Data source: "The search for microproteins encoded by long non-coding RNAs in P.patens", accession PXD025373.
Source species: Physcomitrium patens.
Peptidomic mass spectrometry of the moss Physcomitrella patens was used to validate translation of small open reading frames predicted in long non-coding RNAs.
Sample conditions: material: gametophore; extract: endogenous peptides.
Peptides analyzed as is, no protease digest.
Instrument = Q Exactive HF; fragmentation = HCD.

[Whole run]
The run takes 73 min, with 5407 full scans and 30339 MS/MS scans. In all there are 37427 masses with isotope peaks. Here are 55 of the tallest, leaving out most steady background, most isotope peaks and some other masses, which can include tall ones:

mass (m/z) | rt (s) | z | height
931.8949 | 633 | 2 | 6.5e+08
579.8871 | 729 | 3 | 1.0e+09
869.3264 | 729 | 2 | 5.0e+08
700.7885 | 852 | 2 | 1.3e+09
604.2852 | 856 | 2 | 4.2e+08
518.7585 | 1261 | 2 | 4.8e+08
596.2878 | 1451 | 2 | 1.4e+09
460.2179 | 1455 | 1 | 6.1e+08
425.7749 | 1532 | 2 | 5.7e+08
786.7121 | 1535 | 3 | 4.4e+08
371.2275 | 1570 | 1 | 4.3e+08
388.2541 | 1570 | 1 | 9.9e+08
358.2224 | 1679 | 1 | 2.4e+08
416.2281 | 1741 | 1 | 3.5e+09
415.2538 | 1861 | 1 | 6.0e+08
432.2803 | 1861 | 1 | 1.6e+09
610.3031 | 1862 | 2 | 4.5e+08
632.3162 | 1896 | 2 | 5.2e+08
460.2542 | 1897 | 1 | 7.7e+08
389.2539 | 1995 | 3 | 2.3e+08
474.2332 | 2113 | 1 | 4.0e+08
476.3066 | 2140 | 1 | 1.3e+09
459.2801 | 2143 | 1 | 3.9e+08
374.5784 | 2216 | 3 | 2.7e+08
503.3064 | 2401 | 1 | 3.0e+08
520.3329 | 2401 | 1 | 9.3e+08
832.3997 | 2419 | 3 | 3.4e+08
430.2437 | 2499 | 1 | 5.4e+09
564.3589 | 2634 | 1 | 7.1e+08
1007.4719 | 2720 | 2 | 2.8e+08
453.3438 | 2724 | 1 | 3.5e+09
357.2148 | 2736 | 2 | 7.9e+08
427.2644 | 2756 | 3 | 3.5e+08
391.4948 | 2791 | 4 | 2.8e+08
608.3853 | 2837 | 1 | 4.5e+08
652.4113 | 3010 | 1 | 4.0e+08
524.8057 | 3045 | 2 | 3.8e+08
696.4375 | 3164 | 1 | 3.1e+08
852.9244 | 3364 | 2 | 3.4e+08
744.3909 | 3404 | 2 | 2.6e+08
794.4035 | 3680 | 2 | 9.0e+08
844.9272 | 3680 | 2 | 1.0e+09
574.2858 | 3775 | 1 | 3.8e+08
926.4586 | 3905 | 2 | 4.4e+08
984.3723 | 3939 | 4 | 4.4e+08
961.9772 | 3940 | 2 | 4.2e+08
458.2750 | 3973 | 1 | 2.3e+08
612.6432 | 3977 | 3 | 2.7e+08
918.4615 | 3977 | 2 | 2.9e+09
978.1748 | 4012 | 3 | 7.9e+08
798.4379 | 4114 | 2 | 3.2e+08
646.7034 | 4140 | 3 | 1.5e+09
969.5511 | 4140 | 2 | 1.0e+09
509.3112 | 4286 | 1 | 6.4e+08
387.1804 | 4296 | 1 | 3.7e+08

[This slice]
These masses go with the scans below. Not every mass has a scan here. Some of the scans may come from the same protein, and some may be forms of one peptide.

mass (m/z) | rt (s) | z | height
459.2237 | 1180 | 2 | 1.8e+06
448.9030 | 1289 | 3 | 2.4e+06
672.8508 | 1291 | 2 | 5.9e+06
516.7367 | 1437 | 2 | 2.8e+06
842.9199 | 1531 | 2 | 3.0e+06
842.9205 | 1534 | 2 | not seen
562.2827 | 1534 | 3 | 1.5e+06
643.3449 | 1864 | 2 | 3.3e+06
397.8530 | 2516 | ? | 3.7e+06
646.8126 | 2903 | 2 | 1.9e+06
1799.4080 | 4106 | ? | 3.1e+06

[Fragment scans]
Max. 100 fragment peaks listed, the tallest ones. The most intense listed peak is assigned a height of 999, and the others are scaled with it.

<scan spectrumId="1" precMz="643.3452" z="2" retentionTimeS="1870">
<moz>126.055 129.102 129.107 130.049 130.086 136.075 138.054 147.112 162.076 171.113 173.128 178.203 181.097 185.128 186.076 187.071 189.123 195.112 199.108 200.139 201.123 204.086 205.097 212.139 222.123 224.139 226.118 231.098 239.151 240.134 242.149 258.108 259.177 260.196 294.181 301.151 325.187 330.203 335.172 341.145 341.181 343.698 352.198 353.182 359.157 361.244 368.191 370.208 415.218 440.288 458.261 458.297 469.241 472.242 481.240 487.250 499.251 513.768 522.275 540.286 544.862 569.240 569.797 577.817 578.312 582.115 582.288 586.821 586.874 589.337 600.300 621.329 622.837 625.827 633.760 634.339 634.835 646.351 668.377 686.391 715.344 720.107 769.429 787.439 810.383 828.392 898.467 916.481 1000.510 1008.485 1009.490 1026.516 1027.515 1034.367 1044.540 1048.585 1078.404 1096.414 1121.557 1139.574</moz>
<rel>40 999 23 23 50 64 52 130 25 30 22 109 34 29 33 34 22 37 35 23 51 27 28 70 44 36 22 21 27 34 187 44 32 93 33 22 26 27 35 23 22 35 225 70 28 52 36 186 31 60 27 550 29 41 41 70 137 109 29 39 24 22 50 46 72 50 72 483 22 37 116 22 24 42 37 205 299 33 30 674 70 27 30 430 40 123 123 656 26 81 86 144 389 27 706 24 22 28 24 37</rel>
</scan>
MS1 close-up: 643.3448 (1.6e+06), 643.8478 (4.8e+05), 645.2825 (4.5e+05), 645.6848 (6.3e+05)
Peptide candidates: {"[Acetyl]-AKQETPMPTLK": "99%"}
Peak annotations:
* 129.102 = y1-H2O
* 130.086 = y1-NH3
* 147.112 = y1
* 171.113 = int. TP-CO
* 181.097 = int. TP-H2O
* 199.108 = int. TP
* 224.139 = b2-H2O
* 231.098 = int. ET
* 242.149 = b2
* 258.108 = int. QE
* 260.196 = y2
* 341.145 = int. QET-H2O
* 343.698 = y6 2+
* 352.198 = b3-H2O
* 353.182 = b3-NH3
* 359.157 = int. QET
* 361.244 = y3
* 370.208 = b3
* 440.288 = y4-H2O
* 458.297 = y4
* 481.240 = b4-H2O
* 487.250 = int. KQET
* 499.251 = b4
* 513.768 = y9-H2O 2+
* 540.286 = int. PMPTL
* 577.817 = y10-H2O 2+
* 578.312 = y10-NH3 2+
* 582.288 = b5-H2O
* 586.821 = y10 2+
* 589.337 = y5
* 600.300 = b5
* 634.339 = precursor-H2O 2+
* 634.835 = precursor-NH3 2+
* 668.377 = y6-H2O
* 686.391 = y6
* 769.429 = y7-H2O
* 787.439 = y7
* 810.383 = b7-H2O
* 828.392 = b7
* 898.467 = y8-H2O
* 916.481 = y8
* 1008.485 = b9-H2O
* 1009.490 = b9-H2O 13C
* 1027.515 = y9-NH3
* 1044.540 = y9
* 1121.557 = b10-H2O
* 1139.574 = b10

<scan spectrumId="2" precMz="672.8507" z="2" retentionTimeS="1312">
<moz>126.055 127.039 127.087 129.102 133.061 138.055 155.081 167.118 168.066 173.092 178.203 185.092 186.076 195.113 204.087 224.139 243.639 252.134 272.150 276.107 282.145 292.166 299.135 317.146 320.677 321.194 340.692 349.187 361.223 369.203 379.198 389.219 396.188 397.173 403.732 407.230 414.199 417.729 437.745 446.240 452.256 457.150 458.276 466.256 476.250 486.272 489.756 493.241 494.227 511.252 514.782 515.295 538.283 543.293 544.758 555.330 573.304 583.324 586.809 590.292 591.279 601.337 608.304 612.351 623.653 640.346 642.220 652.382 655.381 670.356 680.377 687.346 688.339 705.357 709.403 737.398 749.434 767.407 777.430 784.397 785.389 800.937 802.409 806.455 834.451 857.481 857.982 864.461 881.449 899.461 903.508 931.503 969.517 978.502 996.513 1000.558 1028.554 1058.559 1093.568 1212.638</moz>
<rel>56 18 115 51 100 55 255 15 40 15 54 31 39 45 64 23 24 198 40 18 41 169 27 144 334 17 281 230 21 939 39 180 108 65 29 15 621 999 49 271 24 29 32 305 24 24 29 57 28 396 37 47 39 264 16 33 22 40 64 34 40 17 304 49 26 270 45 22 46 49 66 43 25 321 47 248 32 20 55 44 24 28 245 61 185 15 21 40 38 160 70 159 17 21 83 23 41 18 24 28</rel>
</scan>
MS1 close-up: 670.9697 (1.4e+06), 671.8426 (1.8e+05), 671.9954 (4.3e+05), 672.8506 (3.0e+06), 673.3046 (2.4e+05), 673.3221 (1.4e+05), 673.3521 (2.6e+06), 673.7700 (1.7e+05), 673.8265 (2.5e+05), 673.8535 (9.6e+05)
Peptide candidates: {"GPPPPPPPPPPPSN": "85%", "PGPPPPPPPPPPSN": "15%"}
Two adjacent residues could be the other way round.
Peak annotations (top candidate):
* 127.087 = a2
* 133.061 = y1
* 155.081 = b2
* 167.118 = int. PP-CO
* 185.092 = int. PS
* 195.113 = int. PP
* 224.139 = a3
* 252.134 = b3
* 282.145 = int. PPS
* 292.166 = int. PPP
* 299.135 = y3-H2O
* 317.146 = y3
* 321.194 = a4
* 349.187 = b4
* 379.198 = int. PPPS
* 389.219 = int. PPPP
* 396.188 = y4-H2O
* 397.173 = y4-NH3
* 414.199 = y4
* 446.240 = b5
* 476.250 = int. PPPPS
* 486.272 = int. PPPPP
* 493.241 = y5-H2O
* 494.227 = y5-NH3
* 511.252 = y5
* 515.295 = a6
* 543.293 = b6
* 573.304 = int. PPPPPS
* 583.324 = int. PPPPPP
* 590.292 = y6-H2O
* 591.279 = y6-NH3
* 608.304 = y6
* 612.351 = a7
* 640.346 = b7
* 687.346 = y7-H2O
* 705.357 = y7
* 709.403 = a8
* 737.398 = b8
* 784.397 = y8-H2O
* 785.389 = y8-NH3
* 802.409 = y8
* 806.455 = a9
* 834.451 = b9
* 881.449 = y9-H2O
* 899.461 = y9
* 903.508 = a10
* 931.503 = b10
* 978.502 = y10-H2O
* 996.513 = y10
* 1000.558 = a11
* 1028.554 = b11
* 1093.568 = y11
* 1212.638 = b13

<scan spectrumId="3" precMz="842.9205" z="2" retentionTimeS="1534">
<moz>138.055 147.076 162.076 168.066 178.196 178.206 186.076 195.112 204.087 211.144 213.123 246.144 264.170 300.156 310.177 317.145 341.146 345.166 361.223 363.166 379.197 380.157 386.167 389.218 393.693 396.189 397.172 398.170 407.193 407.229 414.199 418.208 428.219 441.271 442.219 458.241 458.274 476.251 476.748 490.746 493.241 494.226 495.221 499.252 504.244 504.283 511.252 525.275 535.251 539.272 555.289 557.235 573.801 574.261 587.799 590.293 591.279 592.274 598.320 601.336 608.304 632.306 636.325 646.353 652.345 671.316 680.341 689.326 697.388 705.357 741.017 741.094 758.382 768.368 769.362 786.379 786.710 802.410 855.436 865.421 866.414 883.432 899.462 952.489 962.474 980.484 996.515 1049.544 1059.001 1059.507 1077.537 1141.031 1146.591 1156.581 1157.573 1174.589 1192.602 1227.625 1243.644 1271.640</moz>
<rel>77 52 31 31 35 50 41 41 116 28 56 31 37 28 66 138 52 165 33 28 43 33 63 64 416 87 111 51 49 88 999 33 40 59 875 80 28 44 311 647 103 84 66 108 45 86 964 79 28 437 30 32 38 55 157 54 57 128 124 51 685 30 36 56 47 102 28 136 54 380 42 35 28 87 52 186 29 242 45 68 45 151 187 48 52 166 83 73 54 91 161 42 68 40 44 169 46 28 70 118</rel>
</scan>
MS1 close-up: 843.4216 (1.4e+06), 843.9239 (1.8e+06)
Compared with scan 2, the neutral mass is about 340.14 Da heavier. Recurring here: scan 2's y3, y4, y5, y6, y7, y8, y9 and y10. Moved by the same mass: that scan's b2 to 495.221 (b5 here), b3 to 592.274 (b6 here), b4 to 689.326 (b7 here), b5 to 786.379 (b8 here), b6 to 883.432 (b9 here).
Peptide candidates: {"PDQGPPPPPPPPPPPSN": "99%"}
Peak annotations:
* 195.112 = int. PP
* 317.145 = y3
* 341.146 = b3
* 379.197 = int. PPPS
* 380.157 = b4-H2O
* 389.218 = int. PPPP
* 396.189 = y4-H2O
* 397.172 = y4-NH3
* 398.170 = b4
* 414.199 = y4
* 476.251 = int. PPPPS
* 493.241 = y5-H2O
* 494.226 = y5-NH3
* 495.221 = b5
* 511.252 = y5
* 574.261 = b6-H2O
* 590.293 = y6-H2O
* 591.279 = y6-NH3
* 592.274 = b6
* 608.304 = y6
* 671.316 = b7-H2O
* 689.326 = b7
* 705.357 = y7
* 758.382 = a8
* 768.368 = b8-H2O
* 786.379 = b8
* 802.410 = y8
* 855.436 = a9
* 865.421 = b9-H2O
* 883.432 = b9
* 899.462 = y9
* 952.489 = a10
* 962.474 = b10-H2O
* 980.484 = b10
* 996.515 = y10
* 1049.544 = a11
* 1077.537 = b11
* 1146.591 = a12
* 1156.581 = b12-H2O
* 1157.573 = b12-NH3
* 1174.589 = b12
* 1243.644 = a13
* 1271.640 = b13

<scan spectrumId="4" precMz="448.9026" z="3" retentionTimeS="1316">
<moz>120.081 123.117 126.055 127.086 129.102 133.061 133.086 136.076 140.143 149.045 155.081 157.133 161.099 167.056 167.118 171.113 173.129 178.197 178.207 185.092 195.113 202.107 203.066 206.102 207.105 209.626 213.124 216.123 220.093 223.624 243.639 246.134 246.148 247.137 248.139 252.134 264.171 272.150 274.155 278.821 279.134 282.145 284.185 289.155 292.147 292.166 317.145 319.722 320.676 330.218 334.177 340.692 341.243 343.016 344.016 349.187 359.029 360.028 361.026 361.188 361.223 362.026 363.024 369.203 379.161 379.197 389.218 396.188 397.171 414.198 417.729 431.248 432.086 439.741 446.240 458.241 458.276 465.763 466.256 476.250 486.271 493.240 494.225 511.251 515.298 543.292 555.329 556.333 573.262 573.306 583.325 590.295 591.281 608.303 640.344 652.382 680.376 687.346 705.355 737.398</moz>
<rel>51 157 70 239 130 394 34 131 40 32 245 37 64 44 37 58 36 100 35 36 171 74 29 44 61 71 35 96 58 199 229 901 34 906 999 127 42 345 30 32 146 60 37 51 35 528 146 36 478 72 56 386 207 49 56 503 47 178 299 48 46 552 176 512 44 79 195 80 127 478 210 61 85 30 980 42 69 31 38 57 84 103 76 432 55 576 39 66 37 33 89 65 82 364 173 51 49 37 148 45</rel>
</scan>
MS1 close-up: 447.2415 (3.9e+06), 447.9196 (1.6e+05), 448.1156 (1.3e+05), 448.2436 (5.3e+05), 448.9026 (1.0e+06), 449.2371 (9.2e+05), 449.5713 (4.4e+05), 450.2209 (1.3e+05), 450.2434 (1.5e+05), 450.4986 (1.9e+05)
Same neutral mass as scan 2, at another charge and at about the same time. Recurring here: scan 2's b7, b8, y1, y3, y4, y5, y6 and y7.
Peptide candidates: {"GPPPPPPPPPPPSN": "95%"}
Peak annotations:
* 127.086 = a2
* 133.061 = y1
* 155.081 = b2
* 203.066 = y2-NH3
* 220.093 = y2
* 252.134 = b3
* 282.145 = int. PPS
* 292.166 = int. PPP
* 317.145 = y3
* 349.187 = b4
* 379.197 = int. PPPS
* 389.218 = int. PPPP
* 396.188 = y4-H2O
* 397.171 = y4-NH3
* 414.198 = y4
* 446.240 = b5
* 476.250 = int. PPPPS
* 486.271 = int. PPPPP
* 493.240 = y5-H2O
* 494.225 = y5-NH3
* 511.251 = y5
* 515.298 = a6
* 543.292 = b6
* 573.306 = int. PPPPPS
* 583.325 = int. PPPPPP
* 590.295 = y6-H2O
* 591.281 = y6-NH3
* 608.303 = y6
* 640.344 = b7
* 687.346 = y7-H2O
* 705.355 = y7
* 737.398 = b8

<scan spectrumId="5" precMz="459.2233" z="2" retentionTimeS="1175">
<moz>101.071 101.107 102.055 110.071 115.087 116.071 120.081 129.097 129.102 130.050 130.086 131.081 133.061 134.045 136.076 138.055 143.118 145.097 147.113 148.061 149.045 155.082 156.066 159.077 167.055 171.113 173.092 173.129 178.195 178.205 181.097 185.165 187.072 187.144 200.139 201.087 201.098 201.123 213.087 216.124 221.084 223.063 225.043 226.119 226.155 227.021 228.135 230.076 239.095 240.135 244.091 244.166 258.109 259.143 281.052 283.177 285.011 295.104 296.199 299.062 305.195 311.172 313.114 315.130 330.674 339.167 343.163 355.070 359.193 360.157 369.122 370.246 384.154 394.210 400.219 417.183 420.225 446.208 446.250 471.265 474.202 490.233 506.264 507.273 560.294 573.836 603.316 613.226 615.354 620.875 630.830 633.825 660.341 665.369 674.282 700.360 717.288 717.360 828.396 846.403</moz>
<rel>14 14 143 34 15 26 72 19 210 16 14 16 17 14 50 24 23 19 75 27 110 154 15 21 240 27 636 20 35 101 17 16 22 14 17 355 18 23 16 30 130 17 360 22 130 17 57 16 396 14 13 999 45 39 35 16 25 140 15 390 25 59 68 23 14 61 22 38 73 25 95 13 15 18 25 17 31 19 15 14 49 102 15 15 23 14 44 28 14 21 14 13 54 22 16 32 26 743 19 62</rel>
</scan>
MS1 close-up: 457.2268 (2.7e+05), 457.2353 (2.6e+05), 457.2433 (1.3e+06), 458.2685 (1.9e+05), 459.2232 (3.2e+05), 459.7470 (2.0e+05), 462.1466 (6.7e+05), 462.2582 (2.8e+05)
Peptide candidates: {"AEGGLMDPK": "99%"}
Peak annotations:
* 101.107 = imm(K)
* 102.055 = imm(E)
* 129.102 = y1-H2O
* 130.086 = y1-NH3
* 143.118 = int. GL-CO
* 147.113 = y1
* 159.077 = int. EG-CO
* 171.113 = int. GL
* 173.092 = a2
* 187.072 = int. EG
* 201.087 = b2
* 213.087 = int. DP
* 226.155 = y2-H2O
* 228.135 = int. GGL
* 244.091 = int. EGG
* 244.166 = y2
* 258.109 = b3
* 315.130 = b4
* 330.674 = y6 2+
* 359.193 = y3
* 360.157 = int. LMD
* 417.183 = int. GLMD
* 490.233 = y4
* 603.316 = y5
* 660.341 = y6
* 674.282 = b7
* 717.360 = y7
* 828.396 = y8-H2O
* 846.403 = y8

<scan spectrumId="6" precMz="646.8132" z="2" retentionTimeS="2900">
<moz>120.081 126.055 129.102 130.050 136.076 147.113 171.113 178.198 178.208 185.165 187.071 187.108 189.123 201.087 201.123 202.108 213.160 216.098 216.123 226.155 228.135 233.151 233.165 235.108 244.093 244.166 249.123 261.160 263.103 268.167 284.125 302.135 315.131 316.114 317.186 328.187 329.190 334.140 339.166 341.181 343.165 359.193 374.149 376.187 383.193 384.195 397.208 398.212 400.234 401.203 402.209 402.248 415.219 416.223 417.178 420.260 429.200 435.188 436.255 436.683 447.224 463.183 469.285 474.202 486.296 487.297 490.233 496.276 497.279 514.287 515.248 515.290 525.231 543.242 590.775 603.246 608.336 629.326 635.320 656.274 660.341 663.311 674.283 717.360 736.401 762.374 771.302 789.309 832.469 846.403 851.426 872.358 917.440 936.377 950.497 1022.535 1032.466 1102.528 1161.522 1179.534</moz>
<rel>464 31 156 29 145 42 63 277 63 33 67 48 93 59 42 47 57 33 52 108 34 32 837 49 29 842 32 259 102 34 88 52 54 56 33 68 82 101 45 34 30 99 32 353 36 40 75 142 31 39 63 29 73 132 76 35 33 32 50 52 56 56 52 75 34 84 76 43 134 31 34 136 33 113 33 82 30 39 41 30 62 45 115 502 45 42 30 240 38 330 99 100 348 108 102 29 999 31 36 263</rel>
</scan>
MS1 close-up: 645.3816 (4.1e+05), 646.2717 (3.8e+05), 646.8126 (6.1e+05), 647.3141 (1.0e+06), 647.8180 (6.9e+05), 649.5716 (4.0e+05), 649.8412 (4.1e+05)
Relative to scan 5, this peptide measures about 375.18 Da heavier. Recurring here: that scan's y1, y2, y3, y4, y6, y7 and y8.
Peptide candidates: {"IFDAEGGLMDPK": "99%"}
Peak annotations:
* 120.081 = imm(F)
* 129.102 = y1-H2O
* 147.113 = y1
* 171.113 = int. GL
* 187.071 = int. DA
* 201.087 = int. AE
* 226.155 = y2-H2O
* 228.135 = int. GGL
* 233.165 = a2
* 235.108 = int. FD-CO
* 244.093 = int. EGG
* 244.166 = y2
* 261.160 = b2
* 263.103 = int. FD
* 315.131 = int. AEGG
* 316.114 = int. DAE
* 334.140 = int. FDA
* 341.181 = y3-H2O
* 359.193 = y3
* 376.187 = b3
* 417.178 = int. GLMD
* 447.224 = b4
* 463.183 = int. FDAE
* 490.233 = y4
* 660.341 = y6
* 717.360 = y7
* 846.403 = y8
* 917.440 = y9
* 1032.466 = y10
* 1161.522 = y11-H2O
* 1179.534 = y11

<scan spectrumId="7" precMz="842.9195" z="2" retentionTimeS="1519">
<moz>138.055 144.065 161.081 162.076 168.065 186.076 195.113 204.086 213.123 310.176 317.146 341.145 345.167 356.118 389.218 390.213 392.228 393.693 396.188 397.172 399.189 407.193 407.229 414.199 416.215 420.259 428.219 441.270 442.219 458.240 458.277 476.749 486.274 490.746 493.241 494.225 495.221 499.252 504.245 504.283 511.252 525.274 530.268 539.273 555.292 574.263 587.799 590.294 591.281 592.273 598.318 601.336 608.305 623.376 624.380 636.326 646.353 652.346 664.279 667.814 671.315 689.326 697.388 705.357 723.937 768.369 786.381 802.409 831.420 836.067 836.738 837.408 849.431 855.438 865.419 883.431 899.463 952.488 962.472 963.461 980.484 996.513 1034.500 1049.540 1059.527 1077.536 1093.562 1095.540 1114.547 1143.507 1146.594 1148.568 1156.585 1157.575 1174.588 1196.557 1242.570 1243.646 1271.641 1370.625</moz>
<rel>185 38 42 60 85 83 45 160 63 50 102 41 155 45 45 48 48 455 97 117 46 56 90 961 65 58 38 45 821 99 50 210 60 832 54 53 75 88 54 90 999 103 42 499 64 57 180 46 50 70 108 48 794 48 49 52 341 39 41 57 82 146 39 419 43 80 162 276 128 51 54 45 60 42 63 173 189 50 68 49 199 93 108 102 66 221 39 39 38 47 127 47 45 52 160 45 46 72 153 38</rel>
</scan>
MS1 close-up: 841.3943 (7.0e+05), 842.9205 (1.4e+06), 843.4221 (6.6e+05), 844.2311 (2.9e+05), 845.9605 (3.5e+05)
The same precursor as scan 3 and at about the same time. The peaks in common include scan 3's y3, y4, y5, y6, y7, y8, y9 and y10.
Peptide candidates: {"PDQGPPPPPPPPPPPSN": "99%"}
Peak annotations:
* 195.113 = int. PP
* 317.146 = y3
* 341.145 = b3
* 389.218 = int. PPPP
* 396.188 = y4-H2O
* 397.172 = y4-NH3
* 414.199 = y4
* 486.274 = int. PPPPP
* 493.241 = y5-H2O
* 494.225 = y5-NH3
* 495.221 = b5
* 511.252 = y5
* 574.263 = b6-H2O
* 590.294 = y6-H2O
* 591.281 = y6-NH3
* 592.273 = b6
* 608.305 = y6
* 671.315 = b7-H2O
* 689.326 = b7
* 705.357 = y7
* 768.369 = b8-H2O
* 786.381 = b8
* 802.409 = y8
* 855.438 = a9
* 865.419 = b9-H2O
* 883.431 = b9
* 899.463 = y9
* 952.488 = a10
* 962.472 = b10-H2O
* 963.461 = b10-NH3
* 980.484 = b10
* 996.513 = y10
* 1049.540 = a11
* 1059.527 = b11-H2O
* 1077.536 = b11
* 1093.562 = y11
* 1146.594 = a12
* 1156.585 = b12-H2O
* 1174.588 = b12
* 1243.646 = a13
* 1271.641 = b13
Likely interfering peptide: DTVGAVSRTNFSGSGSSG/2 at m/z 843.39, with y12 1143.507, b11 1148.568, y13 1242.570, y15 1370.625

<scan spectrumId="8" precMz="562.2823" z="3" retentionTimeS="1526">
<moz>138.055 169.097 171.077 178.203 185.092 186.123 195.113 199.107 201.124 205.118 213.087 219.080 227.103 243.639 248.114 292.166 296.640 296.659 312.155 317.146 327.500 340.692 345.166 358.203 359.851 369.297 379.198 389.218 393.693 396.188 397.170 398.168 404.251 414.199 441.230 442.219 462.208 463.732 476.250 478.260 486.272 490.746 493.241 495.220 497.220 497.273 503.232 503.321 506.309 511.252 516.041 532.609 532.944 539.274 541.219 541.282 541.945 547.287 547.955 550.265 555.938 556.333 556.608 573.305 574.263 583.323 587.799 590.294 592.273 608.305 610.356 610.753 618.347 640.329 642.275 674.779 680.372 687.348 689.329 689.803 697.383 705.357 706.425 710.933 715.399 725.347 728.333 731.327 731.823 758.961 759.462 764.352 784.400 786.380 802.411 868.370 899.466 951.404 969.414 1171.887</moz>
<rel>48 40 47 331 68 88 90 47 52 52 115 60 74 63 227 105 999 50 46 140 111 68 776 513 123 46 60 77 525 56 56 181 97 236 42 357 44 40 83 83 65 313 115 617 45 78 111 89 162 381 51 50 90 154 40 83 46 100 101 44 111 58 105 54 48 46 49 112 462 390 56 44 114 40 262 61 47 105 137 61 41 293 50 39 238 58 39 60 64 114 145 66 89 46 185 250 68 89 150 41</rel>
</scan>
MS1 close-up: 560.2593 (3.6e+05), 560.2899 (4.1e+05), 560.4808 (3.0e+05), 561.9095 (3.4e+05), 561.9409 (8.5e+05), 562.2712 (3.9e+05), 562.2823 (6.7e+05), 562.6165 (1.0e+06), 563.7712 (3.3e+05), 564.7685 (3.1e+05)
Same neutral mass as scan 7, in a different charge state and at about the same time. The peaks in common include scan 7's b8, y3, y4, y5, y6, y7, y8 and y9.
Peptide candidates: {"PDQGPPPPPPPPPPPSN": "99%"}
Peak annotations:
* 185.092 = a2
* 213.087 = b2
* 292.166 = int. PPP
* 317.146 = y3
* 379.198 = int. PPPS
* 389.218 = int. PPPP
* 396.188 = y4-H2O
* 397.170 = y4-NH3
* 398.168 = b4
* 414.199 = y4
* 476.250 = int. PPPPS
* 486.272 = int. PPPPP
* 493.241 = y5-H2O
* 495.220 = b5
* 511.252 = y5
* 556.608 = precursor-NH3 3+
* 573.305 = int. PPPPPS
* 574.263 = b6-H2O
* 583.323 = int. PPPPPP
* 590.294 = y6-H2O
* 592.273 = b6
* 608.305 = y6
* 687.348 = y7-H2O
* 689.329 = b7
* 705.357 = y7
* 784.400 = y8-H2O
* 786.380 = b8
* 802.411 = y8
* 899.466 = y9

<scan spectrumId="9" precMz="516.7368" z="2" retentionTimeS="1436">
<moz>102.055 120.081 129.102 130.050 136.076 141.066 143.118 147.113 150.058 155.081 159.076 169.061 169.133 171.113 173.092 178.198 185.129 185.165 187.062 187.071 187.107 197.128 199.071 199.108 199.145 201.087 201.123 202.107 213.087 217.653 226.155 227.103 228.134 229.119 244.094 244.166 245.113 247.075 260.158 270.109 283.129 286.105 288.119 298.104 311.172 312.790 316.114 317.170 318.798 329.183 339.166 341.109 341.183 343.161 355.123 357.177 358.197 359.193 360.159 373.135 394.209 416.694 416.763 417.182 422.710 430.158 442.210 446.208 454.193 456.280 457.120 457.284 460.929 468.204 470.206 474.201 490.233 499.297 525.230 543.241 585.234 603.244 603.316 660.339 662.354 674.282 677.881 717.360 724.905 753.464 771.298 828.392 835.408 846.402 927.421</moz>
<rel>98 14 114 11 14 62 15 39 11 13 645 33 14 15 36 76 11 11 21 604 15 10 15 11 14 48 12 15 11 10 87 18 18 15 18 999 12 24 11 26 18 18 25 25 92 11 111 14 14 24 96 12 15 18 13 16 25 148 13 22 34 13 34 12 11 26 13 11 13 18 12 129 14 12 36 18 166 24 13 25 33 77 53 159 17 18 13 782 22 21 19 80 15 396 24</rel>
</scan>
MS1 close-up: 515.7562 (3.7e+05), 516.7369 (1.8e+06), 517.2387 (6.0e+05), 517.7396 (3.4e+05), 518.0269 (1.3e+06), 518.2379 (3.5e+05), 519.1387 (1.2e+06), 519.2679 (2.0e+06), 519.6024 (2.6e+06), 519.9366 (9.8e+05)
Relative to scan 5, this peptide measures about 115.03 Da heavier. Shared peaks include that scan's y1, y2, y3, y4, y5, y6, y7 and y8. Shifted by that mass: scan 5's b2 to 316.114 (b3 here), b3 to 373.135 (b4 here), b4 to 430.158 (b5 here).
Peptide candidates: {"DAEGGLMDPK": "99%"}
Peak annotations:
* 102.055 = imm(E)
* 129.102 = y1-H2O
* 143.118 = int. GL-CO
* 147.113 = y1
* 159.076 = a2
* 169.061 = b2-H2O
* 171.113 = int. GL
* 173.092 = int. AE-CO
* 187.071 = b2
* 201.087 = int. AE
* 213.087 = int. DP
* 226.155 = y2-H2O
* 228.134 = int. GGL
* 244.094 = int. EGG
* 244.166 = y2
* 247.075 = int. MD
* 288.119 = a3
* 298.104 = b3-H2O
* 316.114 = b3
* 341.183 = y3-H2O
* 355.123 = b4-H2O
* 357.177 = int. EGGL
* 359.193 = y3
* 360.159 = int. LMD
* 373.135 = b4
* 417.182 = int. GLMD
* 430.158 = b5
* 490.233 = y4
* 525.230 = b6-H2O
* 543.241 = b6
* 603.316 = y5
* 660.339 = y6
* 674.282 = b7
* 717.360 = y7
* 771.298 = b8-H2O
* 828.392 = y8-H2O
* 846.402 = y8

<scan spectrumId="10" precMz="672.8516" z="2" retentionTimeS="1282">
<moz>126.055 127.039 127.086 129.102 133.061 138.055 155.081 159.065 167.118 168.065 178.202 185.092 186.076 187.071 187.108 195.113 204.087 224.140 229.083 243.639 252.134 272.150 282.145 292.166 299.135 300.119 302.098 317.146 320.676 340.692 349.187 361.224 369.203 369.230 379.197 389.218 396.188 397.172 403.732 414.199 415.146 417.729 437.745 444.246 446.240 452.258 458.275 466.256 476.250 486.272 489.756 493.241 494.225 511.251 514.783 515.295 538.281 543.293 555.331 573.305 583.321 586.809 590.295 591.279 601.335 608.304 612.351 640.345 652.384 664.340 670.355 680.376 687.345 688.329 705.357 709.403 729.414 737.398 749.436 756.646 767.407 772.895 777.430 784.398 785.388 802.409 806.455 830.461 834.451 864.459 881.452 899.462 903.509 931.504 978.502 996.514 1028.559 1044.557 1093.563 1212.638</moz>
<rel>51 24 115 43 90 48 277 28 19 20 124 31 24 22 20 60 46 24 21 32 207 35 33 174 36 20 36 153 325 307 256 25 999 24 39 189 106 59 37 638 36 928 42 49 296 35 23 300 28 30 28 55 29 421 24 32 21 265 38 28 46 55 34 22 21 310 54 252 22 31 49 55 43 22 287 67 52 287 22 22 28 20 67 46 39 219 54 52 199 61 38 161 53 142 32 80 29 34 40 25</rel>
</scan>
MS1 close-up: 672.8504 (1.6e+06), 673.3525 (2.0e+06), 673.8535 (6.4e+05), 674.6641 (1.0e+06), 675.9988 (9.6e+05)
The same precursor as scan 2. Shared peaks include scan 2's y4, y5, y6, y7, y8, y9, y10 and y11.
Peptide candidates: {"GPPPPPPPPPPPSN": "90%", "PGPPPPPPPPPPSN": "10%"}
Two adjacent residues could be the other way round.
Peak annotations (top candidate):
* 127.086 = a2
* 133.061 = y1
* 155.081 = b2
* 167.118 = int. PP-CO
* 185.092 = int. PS
* 195.113 = int. PP
* 224.140 = a3
* 252.134 = b3
* 282.145 = int. PPS
* 292.166 = int. PPP
* 299.135 = y3-H2O
* 300.119 = y3-NH3
* 317.146 = y3
* 349.187 = b4
* 379.197 = int. PPPS
* 389.218 = int. PPPP
* 396.188 = y4-H2O
* 397.172 = y4-NH3
* 414.199 = y4
* 446.240 = b5
* 476.250 = int. PPPPS
* 486.272 = int. PPPPP
* 493.241 = y5-H2O
* 494.225 = y5-NH3
* 511.251 = y5
* 515.295 = a6
* 543.293 = b6
* 573.305 = int. PPPPPS
* 583.321 = int. PPPPPP
* 590.295 = y6-H2O
* 591.279 = y6-NH3
* 608.304 = y6
* 612.351 = a7
* 640.345 = b7
* 664.340 = precursor-NH3 2+
* 687.345 = y7-H2O
* 688.329 = y7-NH3
* 705.357 = y7
* 709.403 = a8
* 737.398 = b8
* 784.398 = y8-H2O
* 785.388 = y8-NH3
* 802.409 = y8
* 806.455 = a9
* 834.451 = b9
* 881.452 = y9-H2O
* 899.462 = y9
* 903.509 = a10
* 931.504 = b10
* 978.502 = y10-H2O
* 996.514 = y10
* 1028.559 = b11
* 1093.563 = y11
* 1212.638 = b13

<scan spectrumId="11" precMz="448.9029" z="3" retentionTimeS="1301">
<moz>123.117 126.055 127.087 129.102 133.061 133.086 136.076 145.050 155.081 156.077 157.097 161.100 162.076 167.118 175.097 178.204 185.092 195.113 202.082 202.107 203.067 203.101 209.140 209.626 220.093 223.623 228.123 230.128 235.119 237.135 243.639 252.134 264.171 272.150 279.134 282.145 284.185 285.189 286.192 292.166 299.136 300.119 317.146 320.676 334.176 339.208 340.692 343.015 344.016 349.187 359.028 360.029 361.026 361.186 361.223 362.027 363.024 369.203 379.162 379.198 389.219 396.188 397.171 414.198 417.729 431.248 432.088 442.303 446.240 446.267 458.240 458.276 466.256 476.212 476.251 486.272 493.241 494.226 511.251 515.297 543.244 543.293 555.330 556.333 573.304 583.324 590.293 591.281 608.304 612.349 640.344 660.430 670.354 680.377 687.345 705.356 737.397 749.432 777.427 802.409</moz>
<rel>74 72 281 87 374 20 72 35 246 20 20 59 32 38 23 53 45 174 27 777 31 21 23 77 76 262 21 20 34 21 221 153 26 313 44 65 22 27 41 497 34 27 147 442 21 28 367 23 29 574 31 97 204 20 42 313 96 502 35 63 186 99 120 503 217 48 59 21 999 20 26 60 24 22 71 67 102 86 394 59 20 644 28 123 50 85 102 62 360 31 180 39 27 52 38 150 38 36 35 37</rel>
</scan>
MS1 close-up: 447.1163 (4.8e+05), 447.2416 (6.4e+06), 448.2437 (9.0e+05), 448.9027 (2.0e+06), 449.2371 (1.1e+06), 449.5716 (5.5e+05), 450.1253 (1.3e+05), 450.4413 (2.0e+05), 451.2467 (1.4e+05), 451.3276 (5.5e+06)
Same neutral mass as scan 2, at another charge and at about the same time. Recurring here: scan 2's b8, y1, y3, y4, y5, y6, y7 and y8.
Peptide candidates: {"GPPPPPPPPPPPSN": "98%"}
Peak annotations:
* 127.087 = a2
* 133.061 = y1
* 155.081 = b2
* 157.097 = int. PS-CO
* 167.118 = int. PP-CO
* 185.092 = int. PS
* 195.113 = int. PP
* 202.082 = y2-H2O
* 203.067 = y2-NH3
* 220.093 = y2
* 252.134 = b3
* 282.145 = int. PPS
* 292.166 = int. PPP
* 299.136 = y3-H2O
* 300.119 = y3-NH3
* 317.146 = y3
* 349.187 = b4
* 379.198 = int. PPPS
* 389.219 = int. PPPP
* 396.188 = y4-H2O
* 397.171 = y4-NH3
* 414.198 = y4
* 446.240 = b5
* 476.251 = int. PPPPS
* 486.272 = int. PPPPP
* 493.241 = y5-H2O
* 494.226 = y5-NH3
* 511.251 = y5
* 515.297 = a6
* 543.293 = b6
* 573.304 = int. PPPPPS
* 583.324 = int. PPPPPP
* 590.293 = y6-H2O
* 591.281 = y6-NH3
* 608.304 = y6
* 612.349 = a7
* 640.344 = b7
* 687.345 = y7-H2O
* 705.356 = y7
* 737.397 = b8
* 802.409 = y8

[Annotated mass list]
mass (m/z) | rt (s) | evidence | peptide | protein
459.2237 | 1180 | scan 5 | AEGGLMDPK | Mg-protoporphyrin IX chelatase (A9SD10)
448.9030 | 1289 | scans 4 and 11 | GPPPPPPPPPPPSN | Mg-protoporphyrin IX chelatase (A9SD10)
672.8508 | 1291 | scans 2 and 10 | GPPPPPPPPPPPSN | Mg-protoporphyrin IX chelatase (A9SD10)
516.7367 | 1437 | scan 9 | DAEGGLMDPK | Mg-protoporphyrin IX chelatase (A9SD10)
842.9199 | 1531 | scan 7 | PDQGPPPPPPPPPPPSN | Mg-protoporphyrin IX chelatase (A9SD10)
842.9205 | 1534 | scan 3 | PDQGPPPPPPPPPPPSN | Mg-protoporphyrin IX chelatase (A9SD10)
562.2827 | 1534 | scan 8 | PDQGPPPPPPPPPPPSN | Mg-protoporphyrin IX chelatase (A9SD10)
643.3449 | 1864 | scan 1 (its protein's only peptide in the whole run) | [Acetyl]-AKQETPMPTLK | NADP-dependent oxidoreductase domain-containing protein (A0A2K1L868) (rests on one peptide)
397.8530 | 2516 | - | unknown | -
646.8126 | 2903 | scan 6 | IFDAEGGLMDPK | Mg-protoporphyrin IX chelatase (A9SD10)
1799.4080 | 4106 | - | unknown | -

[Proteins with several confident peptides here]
- Scans 2, 3, 4, 5, 6, 7, 8, 9, 10 and 11: 5 peptides of Mg-protoporphyrin IX chelatase (LOC112292484, A9SD10). These scans cover residues 423-439 and 474-485 of its 779 residues.